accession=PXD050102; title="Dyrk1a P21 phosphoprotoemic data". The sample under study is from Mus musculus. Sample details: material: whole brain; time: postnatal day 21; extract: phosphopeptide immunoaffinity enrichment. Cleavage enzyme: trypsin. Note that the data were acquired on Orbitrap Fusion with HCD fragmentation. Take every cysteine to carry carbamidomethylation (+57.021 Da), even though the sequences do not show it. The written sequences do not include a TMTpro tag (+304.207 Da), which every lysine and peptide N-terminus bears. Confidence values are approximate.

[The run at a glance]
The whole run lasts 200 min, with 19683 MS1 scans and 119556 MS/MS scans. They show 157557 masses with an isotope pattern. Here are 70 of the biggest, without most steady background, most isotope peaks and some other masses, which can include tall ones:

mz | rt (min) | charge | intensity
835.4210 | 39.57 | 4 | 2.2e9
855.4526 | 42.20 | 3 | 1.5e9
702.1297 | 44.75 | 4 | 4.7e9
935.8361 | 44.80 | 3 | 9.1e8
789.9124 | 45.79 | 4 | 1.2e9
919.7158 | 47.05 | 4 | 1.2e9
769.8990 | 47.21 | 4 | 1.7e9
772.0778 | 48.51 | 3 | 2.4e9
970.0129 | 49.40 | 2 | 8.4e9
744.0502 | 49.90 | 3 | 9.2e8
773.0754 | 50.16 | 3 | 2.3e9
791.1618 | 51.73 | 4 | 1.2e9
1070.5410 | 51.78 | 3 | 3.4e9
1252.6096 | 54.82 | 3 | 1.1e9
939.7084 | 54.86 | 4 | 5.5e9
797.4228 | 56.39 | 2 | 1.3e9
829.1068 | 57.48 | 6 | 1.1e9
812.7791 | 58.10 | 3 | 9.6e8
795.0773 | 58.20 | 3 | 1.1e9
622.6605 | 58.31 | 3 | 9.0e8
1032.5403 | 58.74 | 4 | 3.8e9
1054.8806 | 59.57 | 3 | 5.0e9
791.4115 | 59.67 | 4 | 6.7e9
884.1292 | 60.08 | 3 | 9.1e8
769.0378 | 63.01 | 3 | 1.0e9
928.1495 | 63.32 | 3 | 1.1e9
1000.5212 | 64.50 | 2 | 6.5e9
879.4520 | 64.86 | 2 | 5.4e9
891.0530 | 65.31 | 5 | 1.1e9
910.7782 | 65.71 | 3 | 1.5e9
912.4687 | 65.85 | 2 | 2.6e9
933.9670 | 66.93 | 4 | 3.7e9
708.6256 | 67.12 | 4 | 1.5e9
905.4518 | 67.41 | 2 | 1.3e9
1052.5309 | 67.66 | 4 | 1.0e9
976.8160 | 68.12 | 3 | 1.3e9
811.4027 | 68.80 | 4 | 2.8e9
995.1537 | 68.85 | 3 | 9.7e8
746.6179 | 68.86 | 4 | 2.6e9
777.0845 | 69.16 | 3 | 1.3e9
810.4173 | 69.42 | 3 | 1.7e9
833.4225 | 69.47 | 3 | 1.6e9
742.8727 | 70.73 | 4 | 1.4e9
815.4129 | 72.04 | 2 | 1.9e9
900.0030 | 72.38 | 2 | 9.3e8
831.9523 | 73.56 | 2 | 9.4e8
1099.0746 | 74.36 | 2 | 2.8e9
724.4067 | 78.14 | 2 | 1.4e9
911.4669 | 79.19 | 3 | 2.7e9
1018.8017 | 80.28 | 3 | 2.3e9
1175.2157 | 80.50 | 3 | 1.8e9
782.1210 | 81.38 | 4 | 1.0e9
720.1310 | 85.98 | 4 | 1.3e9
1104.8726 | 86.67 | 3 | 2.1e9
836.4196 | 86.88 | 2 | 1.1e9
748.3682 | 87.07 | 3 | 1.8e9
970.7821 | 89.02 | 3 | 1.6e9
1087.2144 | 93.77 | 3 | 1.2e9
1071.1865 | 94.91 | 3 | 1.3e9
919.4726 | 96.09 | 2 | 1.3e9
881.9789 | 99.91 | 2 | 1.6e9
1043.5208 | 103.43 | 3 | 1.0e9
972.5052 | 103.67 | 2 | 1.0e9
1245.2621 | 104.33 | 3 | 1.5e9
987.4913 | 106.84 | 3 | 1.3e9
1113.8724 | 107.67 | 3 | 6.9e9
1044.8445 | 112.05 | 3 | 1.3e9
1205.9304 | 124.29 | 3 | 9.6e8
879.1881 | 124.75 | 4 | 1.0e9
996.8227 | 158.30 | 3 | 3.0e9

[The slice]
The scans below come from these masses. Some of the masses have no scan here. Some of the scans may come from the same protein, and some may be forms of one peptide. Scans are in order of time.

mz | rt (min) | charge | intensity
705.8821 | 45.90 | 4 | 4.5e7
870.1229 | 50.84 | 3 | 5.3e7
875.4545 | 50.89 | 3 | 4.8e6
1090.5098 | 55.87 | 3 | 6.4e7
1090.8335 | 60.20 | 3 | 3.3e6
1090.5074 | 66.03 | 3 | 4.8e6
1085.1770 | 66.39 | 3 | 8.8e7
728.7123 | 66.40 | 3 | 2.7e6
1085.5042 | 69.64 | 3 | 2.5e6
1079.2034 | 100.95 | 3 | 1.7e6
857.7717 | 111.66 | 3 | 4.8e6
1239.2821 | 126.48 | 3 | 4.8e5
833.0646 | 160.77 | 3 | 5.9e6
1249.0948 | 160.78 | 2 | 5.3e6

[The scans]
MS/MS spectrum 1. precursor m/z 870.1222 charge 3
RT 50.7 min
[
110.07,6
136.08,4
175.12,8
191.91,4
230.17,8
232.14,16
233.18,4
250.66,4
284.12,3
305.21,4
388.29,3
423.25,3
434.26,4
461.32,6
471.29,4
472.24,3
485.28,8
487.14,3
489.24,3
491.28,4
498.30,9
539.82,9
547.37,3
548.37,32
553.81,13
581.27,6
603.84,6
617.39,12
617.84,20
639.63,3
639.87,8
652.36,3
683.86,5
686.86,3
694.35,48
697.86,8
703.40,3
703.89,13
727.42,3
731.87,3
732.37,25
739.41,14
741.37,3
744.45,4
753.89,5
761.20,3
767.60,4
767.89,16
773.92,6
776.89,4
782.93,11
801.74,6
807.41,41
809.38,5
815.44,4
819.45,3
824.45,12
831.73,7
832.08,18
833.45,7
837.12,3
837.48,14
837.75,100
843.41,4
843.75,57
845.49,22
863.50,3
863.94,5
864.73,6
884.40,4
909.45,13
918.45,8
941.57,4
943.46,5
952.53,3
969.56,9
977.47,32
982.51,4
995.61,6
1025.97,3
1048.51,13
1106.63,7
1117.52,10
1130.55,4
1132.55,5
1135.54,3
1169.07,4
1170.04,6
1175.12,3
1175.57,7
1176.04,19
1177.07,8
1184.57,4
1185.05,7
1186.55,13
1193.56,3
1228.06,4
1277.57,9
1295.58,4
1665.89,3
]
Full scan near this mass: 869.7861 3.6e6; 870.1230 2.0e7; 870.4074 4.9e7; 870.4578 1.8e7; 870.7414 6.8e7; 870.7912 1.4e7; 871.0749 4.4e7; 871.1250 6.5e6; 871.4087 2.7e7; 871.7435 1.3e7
Identified fragments:
548.37: y2+
943.46: y5+
472.24: y5++
434.26: b1+
995.61: b3+
498.30: b3++
639.87: b6++
703.89: b7++
739.41: b8++
782.93: b9++
1665.89: b10+
833.45: b10++
617.39: y3-H3PO4+
845.49: y5-H3PO4+
423.25: y5-H3PO4++
1184.57: y8-H2O+
773.92: b9-H2O++
824.45: b10-H2O++
837.48: p-H3PO4+++
305.21: whole tag
Peptide call: EKEPGEQASTPMS[Phospho]PK (99%)

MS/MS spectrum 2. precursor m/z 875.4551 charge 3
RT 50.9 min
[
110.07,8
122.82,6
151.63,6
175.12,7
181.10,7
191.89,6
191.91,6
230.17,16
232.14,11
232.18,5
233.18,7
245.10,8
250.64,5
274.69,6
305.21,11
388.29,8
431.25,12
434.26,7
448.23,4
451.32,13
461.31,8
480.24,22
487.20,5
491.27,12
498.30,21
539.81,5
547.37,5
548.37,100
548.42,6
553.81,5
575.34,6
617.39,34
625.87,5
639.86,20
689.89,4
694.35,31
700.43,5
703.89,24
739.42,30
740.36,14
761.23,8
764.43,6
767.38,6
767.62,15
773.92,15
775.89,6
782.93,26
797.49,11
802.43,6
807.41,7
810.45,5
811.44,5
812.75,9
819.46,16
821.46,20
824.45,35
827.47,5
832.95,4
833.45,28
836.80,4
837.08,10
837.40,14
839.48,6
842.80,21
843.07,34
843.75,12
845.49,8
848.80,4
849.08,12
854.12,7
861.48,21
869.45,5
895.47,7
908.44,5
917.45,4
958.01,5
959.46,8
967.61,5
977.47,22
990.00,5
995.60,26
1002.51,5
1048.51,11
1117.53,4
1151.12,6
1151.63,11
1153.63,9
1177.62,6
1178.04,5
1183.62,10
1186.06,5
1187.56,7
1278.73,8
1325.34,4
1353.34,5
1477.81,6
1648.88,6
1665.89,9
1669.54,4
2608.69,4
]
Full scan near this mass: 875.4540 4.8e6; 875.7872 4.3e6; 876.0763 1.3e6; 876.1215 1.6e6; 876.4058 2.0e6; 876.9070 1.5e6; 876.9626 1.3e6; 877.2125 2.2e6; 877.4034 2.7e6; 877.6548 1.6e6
Relative to scan 1, this peptide measures about 16.00 Da heavier. Shared peaks include scan 1's b3++, b6++, b7++, b8++, b9++, b10+, b10++ and y2+. Shifted by that mass, divided by the ion's charge: scan 1's y5+ to 959.46, y5++ to 480.24.
Identified fragments:
451.32: y1+
548.37: y2+
274.69: y2++
959.46: y5+
480.24: y5++
434.26: b1+
995.60: b3+
498.30: b3++
575.34: b5++
1278.73: b6+
639.86: b6++
703.89: b7++
1477.81: b8+
739.42: b8++
782.93: b9++
1665.89: b10+
833.45: b10++
617.39: y3-H3PO4+
764.43: y4-H3PO4+
861.48: y5-H3PO4+
895.47: y5-CH4SO+
431.25: y5-H3PO4++
448.23: y5-CH4SO++
773.92: b9-H2O++
1648.88: b10-NH3+
824.45: b10-H2O++
990.00: b13-H3PO4++
967.61: a3+
842.80: p-H3PO4+++
854.12: p-CH4SO+++
869.45: p-H2O+++
245.10: int. PM[Oxidation]
305.21: whole tag
Peptide call: EKEPGEQASTPM[Oxidation]S[Phospho]PK (99%)

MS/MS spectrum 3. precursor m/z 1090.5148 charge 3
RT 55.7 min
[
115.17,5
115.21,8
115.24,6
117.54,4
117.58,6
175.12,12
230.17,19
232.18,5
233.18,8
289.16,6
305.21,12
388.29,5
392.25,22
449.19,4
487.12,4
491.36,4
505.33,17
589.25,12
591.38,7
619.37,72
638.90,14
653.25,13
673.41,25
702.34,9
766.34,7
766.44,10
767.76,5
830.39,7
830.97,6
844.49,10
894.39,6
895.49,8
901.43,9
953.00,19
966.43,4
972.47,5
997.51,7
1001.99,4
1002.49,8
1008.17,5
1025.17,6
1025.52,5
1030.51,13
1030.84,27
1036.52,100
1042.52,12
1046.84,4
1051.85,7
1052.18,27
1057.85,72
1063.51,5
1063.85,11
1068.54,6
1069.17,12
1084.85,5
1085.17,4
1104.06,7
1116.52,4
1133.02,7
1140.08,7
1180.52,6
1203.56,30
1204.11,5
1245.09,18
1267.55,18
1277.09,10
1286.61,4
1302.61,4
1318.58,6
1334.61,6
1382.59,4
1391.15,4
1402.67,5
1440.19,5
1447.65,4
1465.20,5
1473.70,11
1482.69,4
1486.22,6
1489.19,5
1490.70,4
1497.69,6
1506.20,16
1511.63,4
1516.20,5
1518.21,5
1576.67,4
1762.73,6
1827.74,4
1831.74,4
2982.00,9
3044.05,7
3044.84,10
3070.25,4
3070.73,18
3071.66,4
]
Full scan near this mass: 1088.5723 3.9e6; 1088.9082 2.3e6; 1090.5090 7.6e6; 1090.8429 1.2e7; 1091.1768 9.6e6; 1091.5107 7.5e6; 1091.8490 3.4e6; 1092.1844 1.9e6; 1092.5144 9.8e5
Identified fragments:
175.12: y1+
289.16: y2+
449.19: y3+
653.25: y5+
766.34: y6+
894.39: y7+
1180.52: y11+
1267.55: y12+
1382.59: y13+
1511.63: y14+
392.25: b1+
505.33: b2+
619.37: b3+
844.49: b5+
638.90: b6++
1001.99: b12++
589.25: y5-CH4SO+
702.34: y6-CH4SO+
830.39: y7-CH4SO+
901.43: y8-CH4SO+
972.47: y9-CH4SO+
1116.52: y11-CH4SO+
1203.56: y12-CH4SO+
1318.58: y13-CH4SO+
1576.67: y15-CH4SO+
1762.73: y17-CH4SO+
1277.09: y21-H3PO4++
673.41: b7-H3PO4++
766.44: b9-H3PO4++
830.97: b10-H3PO4++
895.49: b11-H3PO4++
953.00: b12-H3PO4++
1068.54: b15-H3PO4++
1104.06: b16-H3PO4++
591.38: a3+
1057.85: p-H3PO4+++
1069.17: p-CH4SO+++
305.21: whole tag
1002.49: b12++ isotope
Peptide call: SLNPQKS[Phospho]GEEEDSGSAAQLGM[Oxidation]CNR (99%)

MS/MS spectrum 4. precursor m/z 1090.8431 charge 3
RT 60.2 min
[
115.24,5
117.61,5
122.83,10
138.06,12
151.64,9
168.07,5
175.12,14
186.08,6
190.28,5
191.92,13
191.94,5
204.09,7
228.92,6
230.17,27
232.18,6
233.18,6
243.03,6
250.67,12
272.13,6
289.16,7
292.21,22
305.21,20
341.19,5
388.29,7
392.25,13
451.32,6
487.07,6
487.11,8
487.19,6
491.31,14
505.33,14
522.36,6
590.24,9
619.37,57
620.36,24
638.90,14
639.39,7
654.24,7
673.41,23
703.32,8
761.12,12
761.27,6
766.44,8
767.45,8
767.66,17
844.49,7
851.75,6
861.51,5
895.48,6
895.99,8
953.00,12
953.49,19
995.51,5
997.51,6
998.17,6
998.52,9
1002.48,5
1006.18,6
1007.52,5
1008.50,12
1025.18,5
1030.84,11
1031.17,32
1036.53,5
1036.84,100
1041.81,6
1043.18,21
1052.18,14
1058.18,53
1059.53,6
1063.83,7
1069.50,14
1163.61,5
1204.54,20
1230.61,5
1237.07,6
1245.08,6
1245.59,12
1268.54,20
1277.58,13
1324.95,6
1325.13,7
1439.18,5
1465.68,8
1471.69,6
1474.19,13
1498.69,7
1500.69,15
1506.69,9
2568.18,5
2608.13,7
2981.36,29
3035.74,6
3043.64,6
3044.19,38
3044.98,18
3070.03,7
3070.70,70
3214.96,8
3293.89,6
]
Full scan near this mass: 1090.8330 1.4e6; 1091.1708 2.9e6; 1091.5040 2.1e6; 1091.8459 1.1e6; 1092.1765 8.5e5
Identified fragments:
175.12: y1+
289.16: y2+
1268.54: y12+
392.25: b1+
505.33: b2+
619.37: b3+
844.49: b5+
638.90: b6++
272.13: y2-NH3+
1204.54: y12-CH4SO+
1277.58: y21-H3PO4++
673.41: b7-H3PO4++
766.44: b9-H3PO4++
895.48: b11-H3PO4++
953.00: b12-H3PO4++
1058.18: p-H3PO4+++
1069.50: p-CH4SO+++
305.21: whole tag
895.99: b11-H3PO4++ isotope
953.49: b12-H3PO4++ isotope
Peptide call: SLNPQKS[Phospho]GEEEDSGSAAQ[Deamidated]LGM[Oxidation]CNR (45%) or SLNPQKS[Phospho]GEEEDSGSAAQLGM[Oxidation]CN[Deamidated]R (40%) or something else (15%)

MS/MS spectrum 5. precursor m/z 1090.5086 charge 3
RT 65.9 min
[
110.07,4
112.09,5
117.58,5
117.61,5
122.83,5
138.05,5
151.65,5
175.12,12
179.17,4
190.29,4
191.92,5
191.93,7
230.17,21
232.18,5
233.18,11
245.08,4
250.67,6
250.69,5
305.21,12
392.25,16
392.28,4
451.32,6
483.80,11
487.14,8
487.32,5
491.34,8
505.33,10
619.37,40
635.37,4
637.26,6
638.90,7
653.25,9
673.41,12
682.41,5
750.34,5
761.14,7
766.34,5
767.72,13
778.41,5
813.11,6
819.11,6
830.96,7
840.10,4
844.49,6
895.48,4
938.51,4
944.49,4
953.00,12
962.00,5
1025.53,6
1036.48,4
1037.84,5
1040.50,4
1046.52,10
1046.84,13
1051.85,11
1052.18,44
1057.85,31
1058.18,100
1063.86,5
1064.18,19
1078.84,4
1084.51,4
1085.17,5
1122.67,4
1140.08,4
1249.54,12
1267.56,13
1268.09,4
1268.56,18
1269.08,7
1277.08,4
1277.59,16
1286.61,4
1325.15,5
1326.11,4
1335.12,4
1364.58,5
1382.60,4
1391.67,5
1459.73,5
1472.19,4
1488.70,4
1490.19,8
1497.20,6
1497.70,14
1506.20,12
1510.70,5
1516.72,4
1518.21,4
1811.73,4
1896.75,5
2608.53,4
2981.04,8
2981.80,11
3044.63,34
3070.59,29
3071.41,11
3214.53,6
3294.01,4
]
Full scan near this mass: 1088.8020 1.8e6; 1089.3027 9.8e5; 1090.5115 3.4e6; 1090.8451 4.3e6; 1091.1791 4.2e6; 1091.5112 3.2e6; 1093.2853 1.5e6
The same precursor as scan 3, but 10 min later. Shared peaks include scan 3's b2+, b3+, b5+, b6++, y1+, y5+, y6+ and y12+.
Identified fragments:
175.12: y1+
653.25: y5+
766.34: y6+
1267.56: y12+
392.25: b1+
505.33: b2+
619.37: b3+
844.49: b5+
638.90: b6++
1249.54: y12-H2O+
1364.58: y13-H2O+
1277.08: y21-H3PO4++
487.32: b2-H2O+
673.41: b7-H3PO4++
830.96: b10-H3PO4++
895.48: b11-H3PO4++
953.00: b12-H3PO4++
1057.85: p-H3PO4+++
1084.51: p-H2O+++
112.09: immonium R-NH3
305.21: whole tag
1058.18: p-H3PO4+++ isotope
1268.56: y12+ isotope
Peptide call: SLNPQKS[Phospho]GEEEDSGSAAQLGM[Oxidation]CNR (99%)

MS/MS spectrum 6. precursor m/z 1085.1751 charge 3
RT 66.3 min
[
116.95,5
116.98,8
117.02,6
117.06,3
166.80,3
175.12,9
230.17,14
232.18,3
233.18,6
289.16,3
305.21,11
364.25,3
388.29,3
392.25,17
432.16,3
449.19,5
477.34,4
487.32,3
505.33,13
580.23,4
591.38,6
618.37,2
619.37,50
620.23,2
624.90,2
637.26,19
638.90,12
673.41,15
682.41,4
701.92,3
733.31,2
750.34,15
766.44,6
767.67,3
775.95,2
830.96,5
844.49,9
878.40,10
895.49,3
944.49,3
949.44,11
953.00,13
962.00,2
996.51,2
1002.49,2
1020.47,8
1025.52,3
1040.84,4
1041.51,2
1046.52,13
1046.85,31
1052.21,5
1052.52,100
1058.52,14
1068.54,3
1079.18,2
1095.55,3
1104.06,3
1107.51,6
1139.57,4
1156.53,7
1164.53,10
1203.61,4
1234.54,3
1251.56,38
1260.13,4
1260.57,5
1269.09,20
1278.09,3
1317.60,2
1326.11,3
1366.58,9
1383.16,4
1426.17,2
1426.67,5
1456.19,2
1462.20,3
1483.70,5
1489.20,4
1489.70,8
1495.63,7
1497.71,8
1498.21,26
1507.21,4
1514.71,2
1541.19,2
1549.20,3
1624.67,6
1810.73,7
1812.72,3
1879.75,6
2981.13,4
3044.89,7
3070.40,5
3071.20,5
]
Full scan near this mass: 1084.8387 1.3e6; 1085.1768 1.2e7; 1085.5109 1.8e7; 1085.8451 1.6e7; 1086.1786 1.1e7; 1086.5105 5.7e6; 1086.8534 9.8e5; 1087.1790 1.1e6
Compared with scan 5, the neutral mass is about 16.00 Da lighter. Recurring here: that scan's b1+, b2+, b3+, b5+, b6++ and y1+. Shifted by that mass: scan 5's y5+ to 637.26, y6+ to 750.34, y12+ to 1251.56.
Identified fragments:
175.12: y1+
289.16: y2+
449.19: y3+
580.23: y4+
637.26: y5+
750.34: y6+
878.40: y7+
949.44: y8+
1020.47: y9+
1107.51: y10+
1164.53: y11+
1251.56: y12+
1366.58: y13+
1495.63: y14+
1624.67: y15+
1810.73: y17+
392.25: b1+
505.33: b2+
619.37: b3+
844.49: b5+
638.90: b6++
432.16: y3-NH3+
620.23: y5-NH3+
733.31: y6-NH3+
1234.54: y12-NH3+
1879.75: y18-H3PO4+
1156.53: y19-H3PO4++
1269.09: y21-H3PO4++
1326.11: y22-H3PO4++
487.32: b2-H2O+
673.41: b7-H3PO4++
701.92: b8-H3PO4++
766.44: b9-H3PO4++
830.96: b10-H3PO4++
895.49: b11-H3PO4++
953.00: b12-H3PO4++
996.51: b13-H3PO4++
1068.54: b15-H3PO4++
1104.06: b16-H3PO4++
1139.57: b17-H3PO4++
1203.61: b18-H3PO4++
364.25: a1+
477.34: a2+
591.38: a3+
1052.52: p-H3PO4+++
1079.18: p-H2O+++
305.21: whole tag
Peptide call: SLNPQKS[Phospho]GEEEDSGSAAQLGMCNR (99%)

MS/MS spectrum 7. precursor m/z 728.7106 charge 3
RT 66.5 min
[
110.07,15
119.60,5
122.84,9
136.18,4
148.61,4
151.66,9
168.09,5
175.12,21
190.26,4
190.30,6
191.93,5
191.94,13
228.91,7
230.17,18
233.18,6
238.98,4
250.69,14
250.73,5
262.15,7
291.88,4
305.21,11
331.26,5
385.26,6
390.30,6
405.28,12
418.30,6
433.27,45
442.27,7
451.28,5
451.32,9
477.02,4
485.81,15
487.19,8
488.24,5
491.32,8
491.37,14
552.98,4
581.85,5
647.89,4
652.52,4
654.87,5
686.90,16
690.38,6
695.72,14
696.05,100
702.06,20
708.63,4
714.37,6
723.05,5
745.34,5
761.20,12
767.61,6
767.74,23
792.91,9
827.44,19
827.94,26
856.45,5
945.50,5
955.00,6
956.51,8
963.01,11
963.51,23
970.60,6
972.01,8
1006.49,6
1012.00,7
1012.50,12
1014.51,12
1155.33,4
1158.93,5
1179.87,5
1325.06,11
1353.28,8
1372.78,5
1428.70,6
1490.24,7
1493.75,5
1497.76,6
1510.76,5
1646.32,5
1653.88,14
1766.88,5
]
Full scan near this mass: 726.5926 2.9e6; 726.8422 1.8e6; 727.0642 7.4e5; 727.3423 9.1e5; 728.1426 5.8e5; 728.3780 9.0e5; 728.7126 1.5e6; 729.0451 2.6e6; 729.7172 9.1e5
Identified fragments:
175.12: y1+
970.60: y5+
485.81: y5++
1372.78: y9+
686.90: y9++
433.27: b1+
955.00: b11++
1653.88: y12-H3PO4+
827.44: y12-H3PO4++
714.37: b4-H3PO4+
856.45: b10-H3PO4++
956.51: b12-H3PO4++
405.28: a1+
696.05: p-H3PO4+++
305.21: whole tag
827.94: y12-H3PO4++ isotope
Peptide call: QPS[Phospho]DSSIDKYVTR (95%)

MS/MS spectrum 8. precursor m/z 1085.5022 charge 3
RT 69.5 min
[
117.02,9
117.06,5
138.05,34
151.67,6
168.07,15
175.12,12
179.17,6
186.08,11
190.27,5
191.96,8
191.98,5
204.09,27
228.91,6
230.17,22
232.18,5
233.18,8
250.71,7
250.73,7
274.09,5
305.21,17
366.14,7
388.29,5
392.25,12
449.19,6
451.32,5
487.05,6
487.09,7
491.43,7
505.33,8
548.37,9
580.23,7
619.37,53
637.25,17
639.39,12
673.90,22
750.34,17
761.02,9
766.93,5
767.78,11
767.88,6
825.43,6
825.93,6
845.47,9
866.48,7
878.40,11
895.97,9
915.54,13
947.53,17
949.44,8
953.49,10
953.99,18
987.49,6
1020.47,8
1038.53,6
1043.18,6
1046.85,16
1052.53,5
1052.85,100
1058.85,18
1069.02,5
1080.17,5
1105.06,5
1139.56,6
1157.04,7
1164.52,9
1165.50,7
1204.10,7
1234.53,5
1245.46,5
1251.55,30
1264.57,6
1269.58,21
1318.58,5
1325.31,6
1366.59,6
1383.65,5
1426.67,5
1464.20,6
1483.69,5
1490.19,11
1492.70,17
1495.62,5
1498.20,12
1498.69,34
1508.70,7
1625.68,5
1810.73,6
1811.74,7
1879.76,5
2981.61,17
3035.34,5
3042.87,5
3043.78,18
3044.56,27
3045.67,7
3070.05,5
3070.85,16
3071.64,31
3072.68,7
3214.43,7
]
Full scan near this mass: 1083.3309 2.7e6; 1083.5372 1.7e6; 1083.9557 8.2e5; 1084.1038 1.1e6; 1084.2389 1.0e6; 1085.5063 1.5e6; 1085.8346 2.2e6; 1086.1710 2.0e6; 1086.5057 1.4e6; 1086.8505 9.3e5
Relative to scan 6, the neutral mass is about 0.98 Da heavier. Recurring here: that scan's y7+, y8+, y9+, y11+, y12+, y13+, y14+ and y17+. Moved by the same mass, divided by the ion's charge: that scan's b5+ to 845.47, b6++ to 639.39.
Identified fragments:
175.12: y1+
449.19: y3+
580.23: y4+
637.25: y5+
750.34: y6+
878.40: y7+
949.44: y8+
1020.47: y9+
1164.52: y11+
1251.55: y12+
1366.59: y13+
1495.62: y14+
1810.73: y17+
1318.58: y21++
392.25: b1+
505.33: b2+
619.37: b3+
845.47: b5+
639.39: b6++
1234.53: y12-NH3+
1879.76: y18-H3PO4+
1269.58: y21-H3PO4++
673.90: b7-H3PO4++
766.93: b9-H3PO4++
895.97: b11-H3PO4++
953.49: b12-H3PO4++
1069.02: b15-H3PO4++
1204.10: b18-H3PO4++
1052.85: p-H3PO4+++
305.21: whole tag
953.99: b12-H3PO4++ isotope
1811.74: y17+ isotope
Peptide call: SLNPQ[Deamidated]KS[Phospho]GEEEDSGSAAQLGMCNR (90%)

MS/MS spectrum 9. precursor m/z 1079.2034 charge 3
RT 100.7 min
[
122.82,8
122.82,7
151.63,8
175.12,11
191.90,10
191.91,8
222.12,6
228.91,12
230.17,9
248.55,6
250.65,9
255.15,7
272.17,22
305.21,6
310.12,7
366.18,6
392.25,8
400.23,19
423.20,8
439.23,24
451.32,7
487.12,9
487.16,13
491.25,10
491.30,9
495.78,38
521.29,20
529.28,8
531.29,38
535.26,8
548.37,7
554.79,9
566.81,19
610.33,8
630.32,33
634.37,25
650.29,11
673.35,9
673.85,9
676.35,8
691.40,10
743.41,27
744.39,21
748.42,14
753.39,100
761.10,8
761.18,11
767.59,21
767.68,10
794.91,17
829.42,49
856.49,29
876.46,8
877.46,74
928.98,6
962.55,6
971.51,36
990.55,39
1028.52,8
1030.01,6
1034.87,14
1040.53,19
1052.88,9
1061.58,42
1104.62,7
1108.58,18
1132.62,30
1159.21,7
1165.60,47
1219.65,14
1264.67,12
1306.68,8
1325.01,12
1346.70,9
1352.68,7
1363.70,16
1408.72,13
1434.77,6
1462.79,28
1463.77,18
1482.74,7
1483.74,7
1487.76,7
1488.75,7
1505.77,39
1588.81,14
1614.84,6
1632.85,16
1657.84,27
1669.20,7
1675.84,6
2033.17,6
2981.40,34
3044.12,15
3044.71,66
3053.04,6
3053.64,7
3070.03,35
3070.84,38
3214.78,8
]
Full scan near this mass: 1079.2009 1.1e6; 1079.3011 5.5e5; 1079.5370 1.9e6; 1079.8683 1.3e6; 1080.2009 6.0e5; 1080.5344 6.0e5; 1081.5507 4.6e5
Identified fragments:
175.12: y1+
272.17: y2+
400.23: y3+
529.28: y4+
630.32: y5+
743.41: y6+
856.49: y7+
971.51: y8+
1108.58: y9+
554.79: y9++
1165.60: y10+
1264.67: y11+
676.35: y12++
1408.72: y13+
1505.77: y14+
753.39: y14++
392.25: b1+
521.29: b2+
634.37: b3+
691.40: b4+
748.42: b5+
877.46: b6+
990.55: b7+
1061.58: b8+
1132.62: b9+
1219.65: b10+
1306.68: b11+
1363.70: b12+
1462.79: b13+
255.15: y2-NH3+
1487.76: y14-H2O+
1488.75: y14-NH3+
744.39: y14-H2O++
1588.81: y15-H3PO4+
794.91: y15-H3PO4++
1675.84: y16-H3PO4+
1632.85: b15-H3PO4+
962.55: a7+
1104.62: a9+
310.12: int. GHD
366.18: int. HDI
423.20: int. GHDI
535.26: int. PGSVGH
305.21: whole tag
Peptide call: SEIGGELAASSGVST[Phospho]PGSVGHDIITEQPR (98%)

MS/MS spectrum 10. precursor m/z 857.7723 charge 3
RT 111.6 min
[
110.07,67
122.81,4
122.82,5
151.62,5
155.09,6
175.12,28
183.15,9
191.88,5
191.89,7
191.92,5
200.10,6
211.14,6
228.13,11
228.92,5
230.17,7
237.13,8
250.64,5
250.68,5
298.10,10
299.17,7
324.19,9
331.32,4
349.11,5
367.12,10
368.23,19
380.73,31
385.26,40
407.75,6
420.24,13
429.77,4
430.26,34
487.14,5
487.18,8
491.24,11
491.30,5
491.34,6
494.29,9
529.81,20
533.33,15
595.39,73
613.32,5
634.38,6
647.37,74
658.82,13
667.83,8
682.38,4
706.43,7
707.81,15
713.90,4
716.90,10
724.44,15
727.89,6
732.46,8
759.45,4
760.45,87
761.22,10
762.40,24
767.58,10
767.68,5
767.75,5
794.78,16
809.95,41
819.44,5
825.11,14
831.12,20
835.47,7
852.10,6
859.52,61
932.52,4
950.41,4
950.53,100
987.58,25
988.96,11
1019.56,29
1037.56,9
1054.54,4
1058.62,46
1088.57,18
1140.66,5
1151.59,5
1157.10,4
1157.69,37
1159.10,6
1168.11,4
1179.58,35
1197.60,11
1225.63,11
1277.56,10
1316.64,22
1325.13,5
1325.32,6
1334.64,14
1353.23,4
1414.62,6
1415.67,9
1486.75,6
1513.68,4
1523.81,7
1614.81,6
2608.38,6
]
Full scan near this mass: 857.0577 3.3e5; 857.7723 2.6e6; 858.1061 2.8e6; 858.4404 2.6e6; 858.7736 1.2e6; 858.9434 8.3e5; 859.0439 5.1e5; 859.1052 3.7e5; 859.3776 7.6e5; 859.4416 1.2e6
Identified fragments:
175.12: y1+
385.26: y3+
595.39: y5+
724.44: y6+
950.53: y8+
1277.56: y10+
1414.62: y11+
707.81: y11++
1513.68: y12+
420.24: b1+
533.33: b2+
647.37: b3+
760.45: b4+
859.52: b5+
987.58: b6+
1058.62: b7+
1157.69: b8+
727.89: b10++
988.96: b14++
368.23: y3-NH3+
706.43: y6-H2O+
835.47: y7-H2O+
932.52: y8-H2O+
1019.56: y9-H3PO4+
1179.58: y10-H3PO4+
1316.64: y11-H3PO4+
658.82: y11-H3PO4++
1486.75: y13-H3PO4+
1614.81: y14-H3PO4+
1140.66: b8-NH3+
1523.81: b11-H3PO4+
762.40: b11-H3PO4++
732.46: a4+
825.11: p-H3PO4+++
852.10: p-NH3+++
183.15: int. PI-CO
200.10: int. QA
211.14: int. PI
228.13: int. LN
237.13: int. VH
298.10: int. HC
299.17: int. VQA
110.07: immonium H
Peptide call: DLNLVQAVHCS[Phospho]PEEPIPIR (99%)

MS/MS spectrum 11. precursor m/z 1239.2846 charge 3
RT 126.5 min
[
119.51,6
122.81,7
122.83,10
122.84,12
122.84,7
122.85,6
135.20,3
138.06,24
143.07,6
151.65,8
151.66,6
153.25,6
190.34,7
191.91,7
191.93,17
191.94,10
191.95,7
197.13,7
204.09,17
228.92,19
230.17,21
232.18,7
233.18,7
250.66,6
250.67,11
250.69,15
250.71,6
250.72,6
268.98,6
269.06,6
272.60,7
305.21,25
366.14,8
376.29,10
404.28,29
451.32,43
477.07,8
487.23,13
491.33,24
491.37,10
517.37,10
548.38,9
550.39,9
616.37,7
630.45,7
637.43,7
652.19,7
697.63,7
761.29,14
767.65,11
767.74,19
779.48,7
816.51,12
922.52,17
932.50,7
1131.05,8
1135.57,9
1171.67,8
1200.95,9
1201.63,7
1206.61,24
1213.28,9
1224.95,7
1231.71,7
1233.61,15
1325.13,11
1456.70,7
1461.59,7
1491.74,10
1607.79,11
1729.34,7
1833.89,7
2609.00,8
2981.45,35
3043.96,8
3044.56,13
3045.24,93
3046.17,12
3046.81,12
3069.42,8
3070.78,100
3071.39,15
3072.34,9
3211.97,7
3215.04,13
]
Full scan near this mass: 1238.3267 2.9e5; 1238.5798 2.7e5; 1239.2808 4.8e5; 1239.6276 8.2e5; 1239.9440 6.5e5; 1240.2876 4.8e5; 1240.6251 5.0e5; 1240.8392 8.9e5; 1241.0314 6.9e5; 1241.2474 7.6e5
Identified fragments:
451.32: y1+
550.39: y2+
1171.67: y9+
404.28: b1+
517.37: b2+
630.45: b3+
816.51: b5+
1833.89: b14+
1607.79: y28-H3PO4++
1131.05: b18-H3PO4++
376.29: a1+
1206.61: p-H3PO4+++
1233.61: p-NH3+++
305.21: whole tag
Peptide call: VLLGEEEALEDDSESRS[Phospho]DVSSSAFAASVK (35%) or VLLGEEEALEDDSES[Phospho]RSDVSSSAFAASVK (30%) or VLLGEEEALEDDS[Phospho]ESRSDVSSSAFAASVK (15%) or VLLGEEEALEDDSESRSDVS[Phospho]SSAFAASVK (10%)

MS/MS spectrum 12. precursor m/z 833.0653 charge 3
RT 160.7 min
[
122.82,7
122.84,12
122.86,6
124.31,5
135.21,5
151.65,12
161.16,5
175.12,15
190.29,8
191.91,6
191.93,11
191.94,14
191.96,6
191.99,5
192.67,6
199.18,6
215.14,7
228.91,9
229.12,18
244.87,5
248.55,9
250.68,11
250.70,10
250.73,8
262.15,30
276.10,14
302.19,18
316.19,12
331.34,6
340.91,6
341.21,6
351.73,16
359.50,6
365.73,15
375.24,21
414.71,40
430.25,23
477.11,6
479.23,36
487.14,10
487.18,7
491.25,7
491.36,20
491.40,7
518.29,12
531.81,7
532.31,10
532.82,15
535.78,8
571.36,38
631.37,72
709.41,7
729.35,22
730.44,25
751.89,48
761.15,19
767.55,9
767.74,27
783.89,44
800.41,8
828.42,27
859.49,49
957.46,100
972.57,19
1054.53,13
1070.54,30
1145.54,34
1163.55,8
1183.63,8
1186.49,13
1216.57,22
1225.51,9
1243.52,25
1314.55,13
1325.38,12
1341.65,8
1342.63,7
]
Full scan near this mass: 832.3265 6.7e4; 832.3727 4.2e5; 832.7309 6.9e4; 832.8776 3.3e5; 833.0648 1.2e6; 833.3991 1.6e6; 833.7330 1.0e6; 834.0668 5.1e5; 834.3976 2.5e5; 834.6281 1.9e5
Identified fragments:
175.12: y1+
262.15: y2+
375.24: y3+
571.36: y5+
1186.49: y11+
1243.52: y12+
1314.55: y13+
729.35: b4+
828.42: b5+
957.46: b6+
1070.54: b7+
1183.63: b8+
1145.54: y12-H3PO4+
1225.51: y12-H2O+
1216.57: y13-H3PO4+
518.29: b3-H3PO4+
631.37: b4-H3PO4+
730.44: b5-H3PO4+
859.49: b6-H3PO4+
972.57: b7-H3PO4+
800.41: p-H3PO4+++
229.12: int. VE
Peptide call: SGS[Phospho]IVELLAGGGSSCS[Phospho]PVLSR (20%) or SGS[Phospho]IVELLAGGGS[Phospho]SCSPVLSR (20%) or SGS[Phospho]IVELLAGGGSS[Phospho]CSPVLSR (20%) or S[Phospho]GSIVELLAGGGSSCS[Phospho]PVLSR (15%) or something else (25%)

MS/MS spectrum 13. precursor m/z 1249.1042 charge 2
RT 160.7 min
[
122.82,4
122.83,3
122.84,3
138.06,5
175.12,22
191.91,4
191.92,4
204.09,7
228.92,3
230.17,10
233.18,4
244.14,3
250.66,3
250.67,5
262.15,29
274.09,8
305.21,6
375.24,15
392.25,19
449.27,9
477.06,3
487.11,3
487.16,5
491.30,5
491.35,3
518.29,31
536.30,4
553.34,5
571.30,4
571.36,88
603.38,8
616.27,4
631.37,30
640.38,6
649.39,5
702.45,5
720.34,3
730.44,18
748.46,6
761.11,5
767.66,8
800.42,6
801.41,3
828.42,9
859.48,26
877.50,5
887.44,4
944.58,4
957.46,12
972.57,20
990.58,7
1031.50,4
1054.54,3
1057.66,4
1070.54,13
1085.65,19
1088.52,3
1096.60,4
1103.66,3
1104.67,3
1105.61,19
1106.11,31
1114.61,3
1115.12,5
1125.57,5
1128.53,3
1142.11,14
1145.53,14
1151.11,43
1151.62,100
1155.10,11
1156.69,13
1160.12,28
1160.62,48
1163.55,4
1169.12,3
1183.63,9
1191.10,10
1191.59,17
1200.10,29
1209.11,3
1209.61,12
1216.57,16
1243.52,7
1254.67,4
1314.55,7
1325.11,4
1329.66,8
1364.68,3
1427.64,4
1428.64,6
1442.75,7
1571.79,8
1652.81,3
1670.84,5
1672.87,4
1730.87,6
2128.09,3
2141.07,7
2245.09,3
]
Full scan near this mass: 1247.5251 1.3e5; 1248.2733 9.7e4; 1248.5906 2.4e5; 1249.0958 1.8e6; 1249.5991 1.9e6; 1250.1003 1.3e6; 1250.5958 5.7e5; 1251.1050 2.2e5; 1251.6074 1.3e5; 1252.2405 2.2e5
Identified fragments:
175.12: y1+
262.15: y2+
375.24: y3+
571.36: y5+
1243.52: y12+
1314.55: y13+
1427.64: y14+
392.25: b1+
449.27: b2+
616.27: b3+
828.42: b5+
957.46: b6+
1070.54: b7+
1183.63: b8+
1254.67: b9+
244.14: y2-H2O+
553.34: y5-H2O+
640.38: y6-H3PO4+
720.34: y6-H2O+
887.44: y8-H3PO4+
1031.50: y10-H3PO4+
1088.52: y11-H3PO4+
1216.57: y13-H3PO4+
1329.66: y14-H3PO4+
1442.75: y15-H3PO4+
1571.79: y16-H3PO4+
1670.84: y17-H3PO4+
518.29: b3-H3PO4+
631.37: b4-H3PO4+
730.44: b5-H3PO4+
859.48: b6-H3PO4+
972.57: b7-H3PO4+
1085.65: b8-H3PO4+
1156.69: b9-H3PO4+
800.42: a5+
1200.10: p-H3PO4++
305.21: whole tag
Peptide call: SGS[Phospho]IVELLAGGGSSCS[Phospho]PVLSR (90%)

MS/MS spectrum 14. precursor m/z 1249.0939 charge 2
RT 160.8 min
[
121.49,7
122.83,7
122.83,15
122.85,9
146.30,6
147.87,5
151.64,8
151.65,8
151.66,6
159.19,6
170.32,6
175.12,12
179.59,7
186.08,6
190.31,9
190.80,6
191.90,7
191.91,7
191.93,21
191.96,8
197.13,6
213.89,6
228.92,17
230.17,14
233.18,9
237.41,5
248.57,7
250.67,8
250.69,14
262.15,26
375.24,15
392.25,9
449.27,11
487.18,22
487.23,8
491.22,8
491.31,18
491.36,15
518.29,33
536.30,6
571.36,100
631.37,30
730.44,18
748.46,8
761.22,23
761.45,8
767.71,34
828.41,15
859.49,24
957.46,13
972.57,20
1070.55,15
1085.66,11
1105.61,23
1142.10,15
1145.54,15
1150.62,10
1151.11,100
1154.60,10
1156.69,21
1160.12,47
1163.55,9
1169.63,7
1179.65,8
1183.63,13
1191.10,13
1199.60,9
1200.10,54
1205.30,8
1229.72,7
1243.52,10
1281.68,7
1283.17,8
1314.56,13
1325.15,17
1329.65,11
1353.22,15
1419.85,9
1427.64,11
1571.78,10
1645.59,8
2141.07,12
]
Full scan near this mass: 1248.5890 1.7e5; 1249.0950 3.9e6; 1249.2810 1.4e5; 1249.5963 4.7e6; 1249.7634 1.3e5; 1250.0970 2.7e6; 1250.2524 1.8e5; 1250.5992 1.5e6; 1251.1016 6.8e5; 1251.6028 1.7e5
Same precursor as scan 13 and at about the same time. Shared peaks include that scan's b8+, y1+, y2+, y3+, y5+, y12+, y13+ and y14+.
Identified fragments:
175.12: y1+
262.15: y2+
375.24: y3+
571.36: y5+
1243.52: y12+
1314.56: y13+
1427.64: y14+
392.25: b1+
449.27: b2+
828.41: b5+
957.46: b6+
1070.55: b7+
1183.63: b8+
1145.54: y12-H3PO4+
1329.65: y14-H3PO4+
1571.78: y16-H3PO4+
518.29: b3-H3PO4+
631.37: b4-H3PO4+
730.44: b5-H3PO4+
859.49: b6-H3PO4+
972.57: b7-H3PO4+
1156.69: b9-H3PO4+
1200.10: p-H3PO4++
197.13: int. PV
Peptide call: SGS[Phospho]IVELLAGGGSSCS[Phospho]PVLSR (75%) or SGS[Phospho]IVELLAGGGS[Phospho]SCSPVLSR (10%) or SGS[Phospho]IVELLAGGGSS[Phospho]CSPVLSR (10%)

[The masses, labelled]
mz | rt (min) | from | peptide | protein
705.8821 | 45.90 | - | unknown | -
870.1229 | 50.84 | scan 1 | EKEPGEQASTPMS[Phospho]PK | Htt
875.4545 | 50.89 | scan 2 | EKEPGEQASTPM[Oxidation]S[Phospho]PK | Htt
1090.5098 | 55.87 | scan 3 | SLNPQKS[Phospho]GEEEDSGSAAQLGM[Oxidation]CNR | Htt
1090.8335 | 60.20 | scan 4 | SLNPQKS[Phospho]GEEEDSGSAAQ[Deamidated]LGM[Oxidation]CNR (uncertain) | Htt
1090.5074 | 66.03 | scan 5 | SLNPQKS[Phospho]GEEEDSGSAAQLGM[Oxidation]CNR | Htt
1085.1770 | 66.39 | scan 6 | SLNPQKS[Phospho]GEEEDSGSAAQLGMCNR | Htt
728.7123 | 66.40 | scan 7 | QPS[Phospho]DSSIDKYVTR | Htt
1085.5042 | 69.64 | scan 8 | SLNPQ[Deamidated]KS[Phospho]GEEEDSGSAAQLGMCNR | Htt
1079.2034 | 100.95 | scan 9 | SEIGGELAASSGVST[Phospho]PGSVGHDIITEQPR | Htt
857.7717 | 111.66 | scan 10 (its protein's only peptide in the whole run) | DLNLVQAVHCS[Phospho]PEEPIPIR | Nek1 (rests on one peptide)
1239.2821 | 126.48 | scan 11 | VLLGEEEALEDDSESRS[Phospho]DVSSSAFAASVK (site uncertain) | Htt
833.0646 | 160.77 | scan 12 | SGS[Phospho]IVELLAGGGSSCS[Phospho]PVLSR (only a guess) | Htt, if the peptide is right
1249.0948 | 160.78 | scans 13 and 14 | SGS[Phospho]IVELLAGGGSSCS[Phospho]PVLSR | Htt

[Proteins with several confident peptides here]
- Scans 1, 2, 3, 4, 5, 6, 7, 8, 9, 11, 13 and 14: 6 peptides of Huntingtin (Htt, P42859). These scans cover residues 396-416, 422-479, 618-630, 1167-1181 and 1847-1870 of its 3119 residues. Scan 12 may belong here too.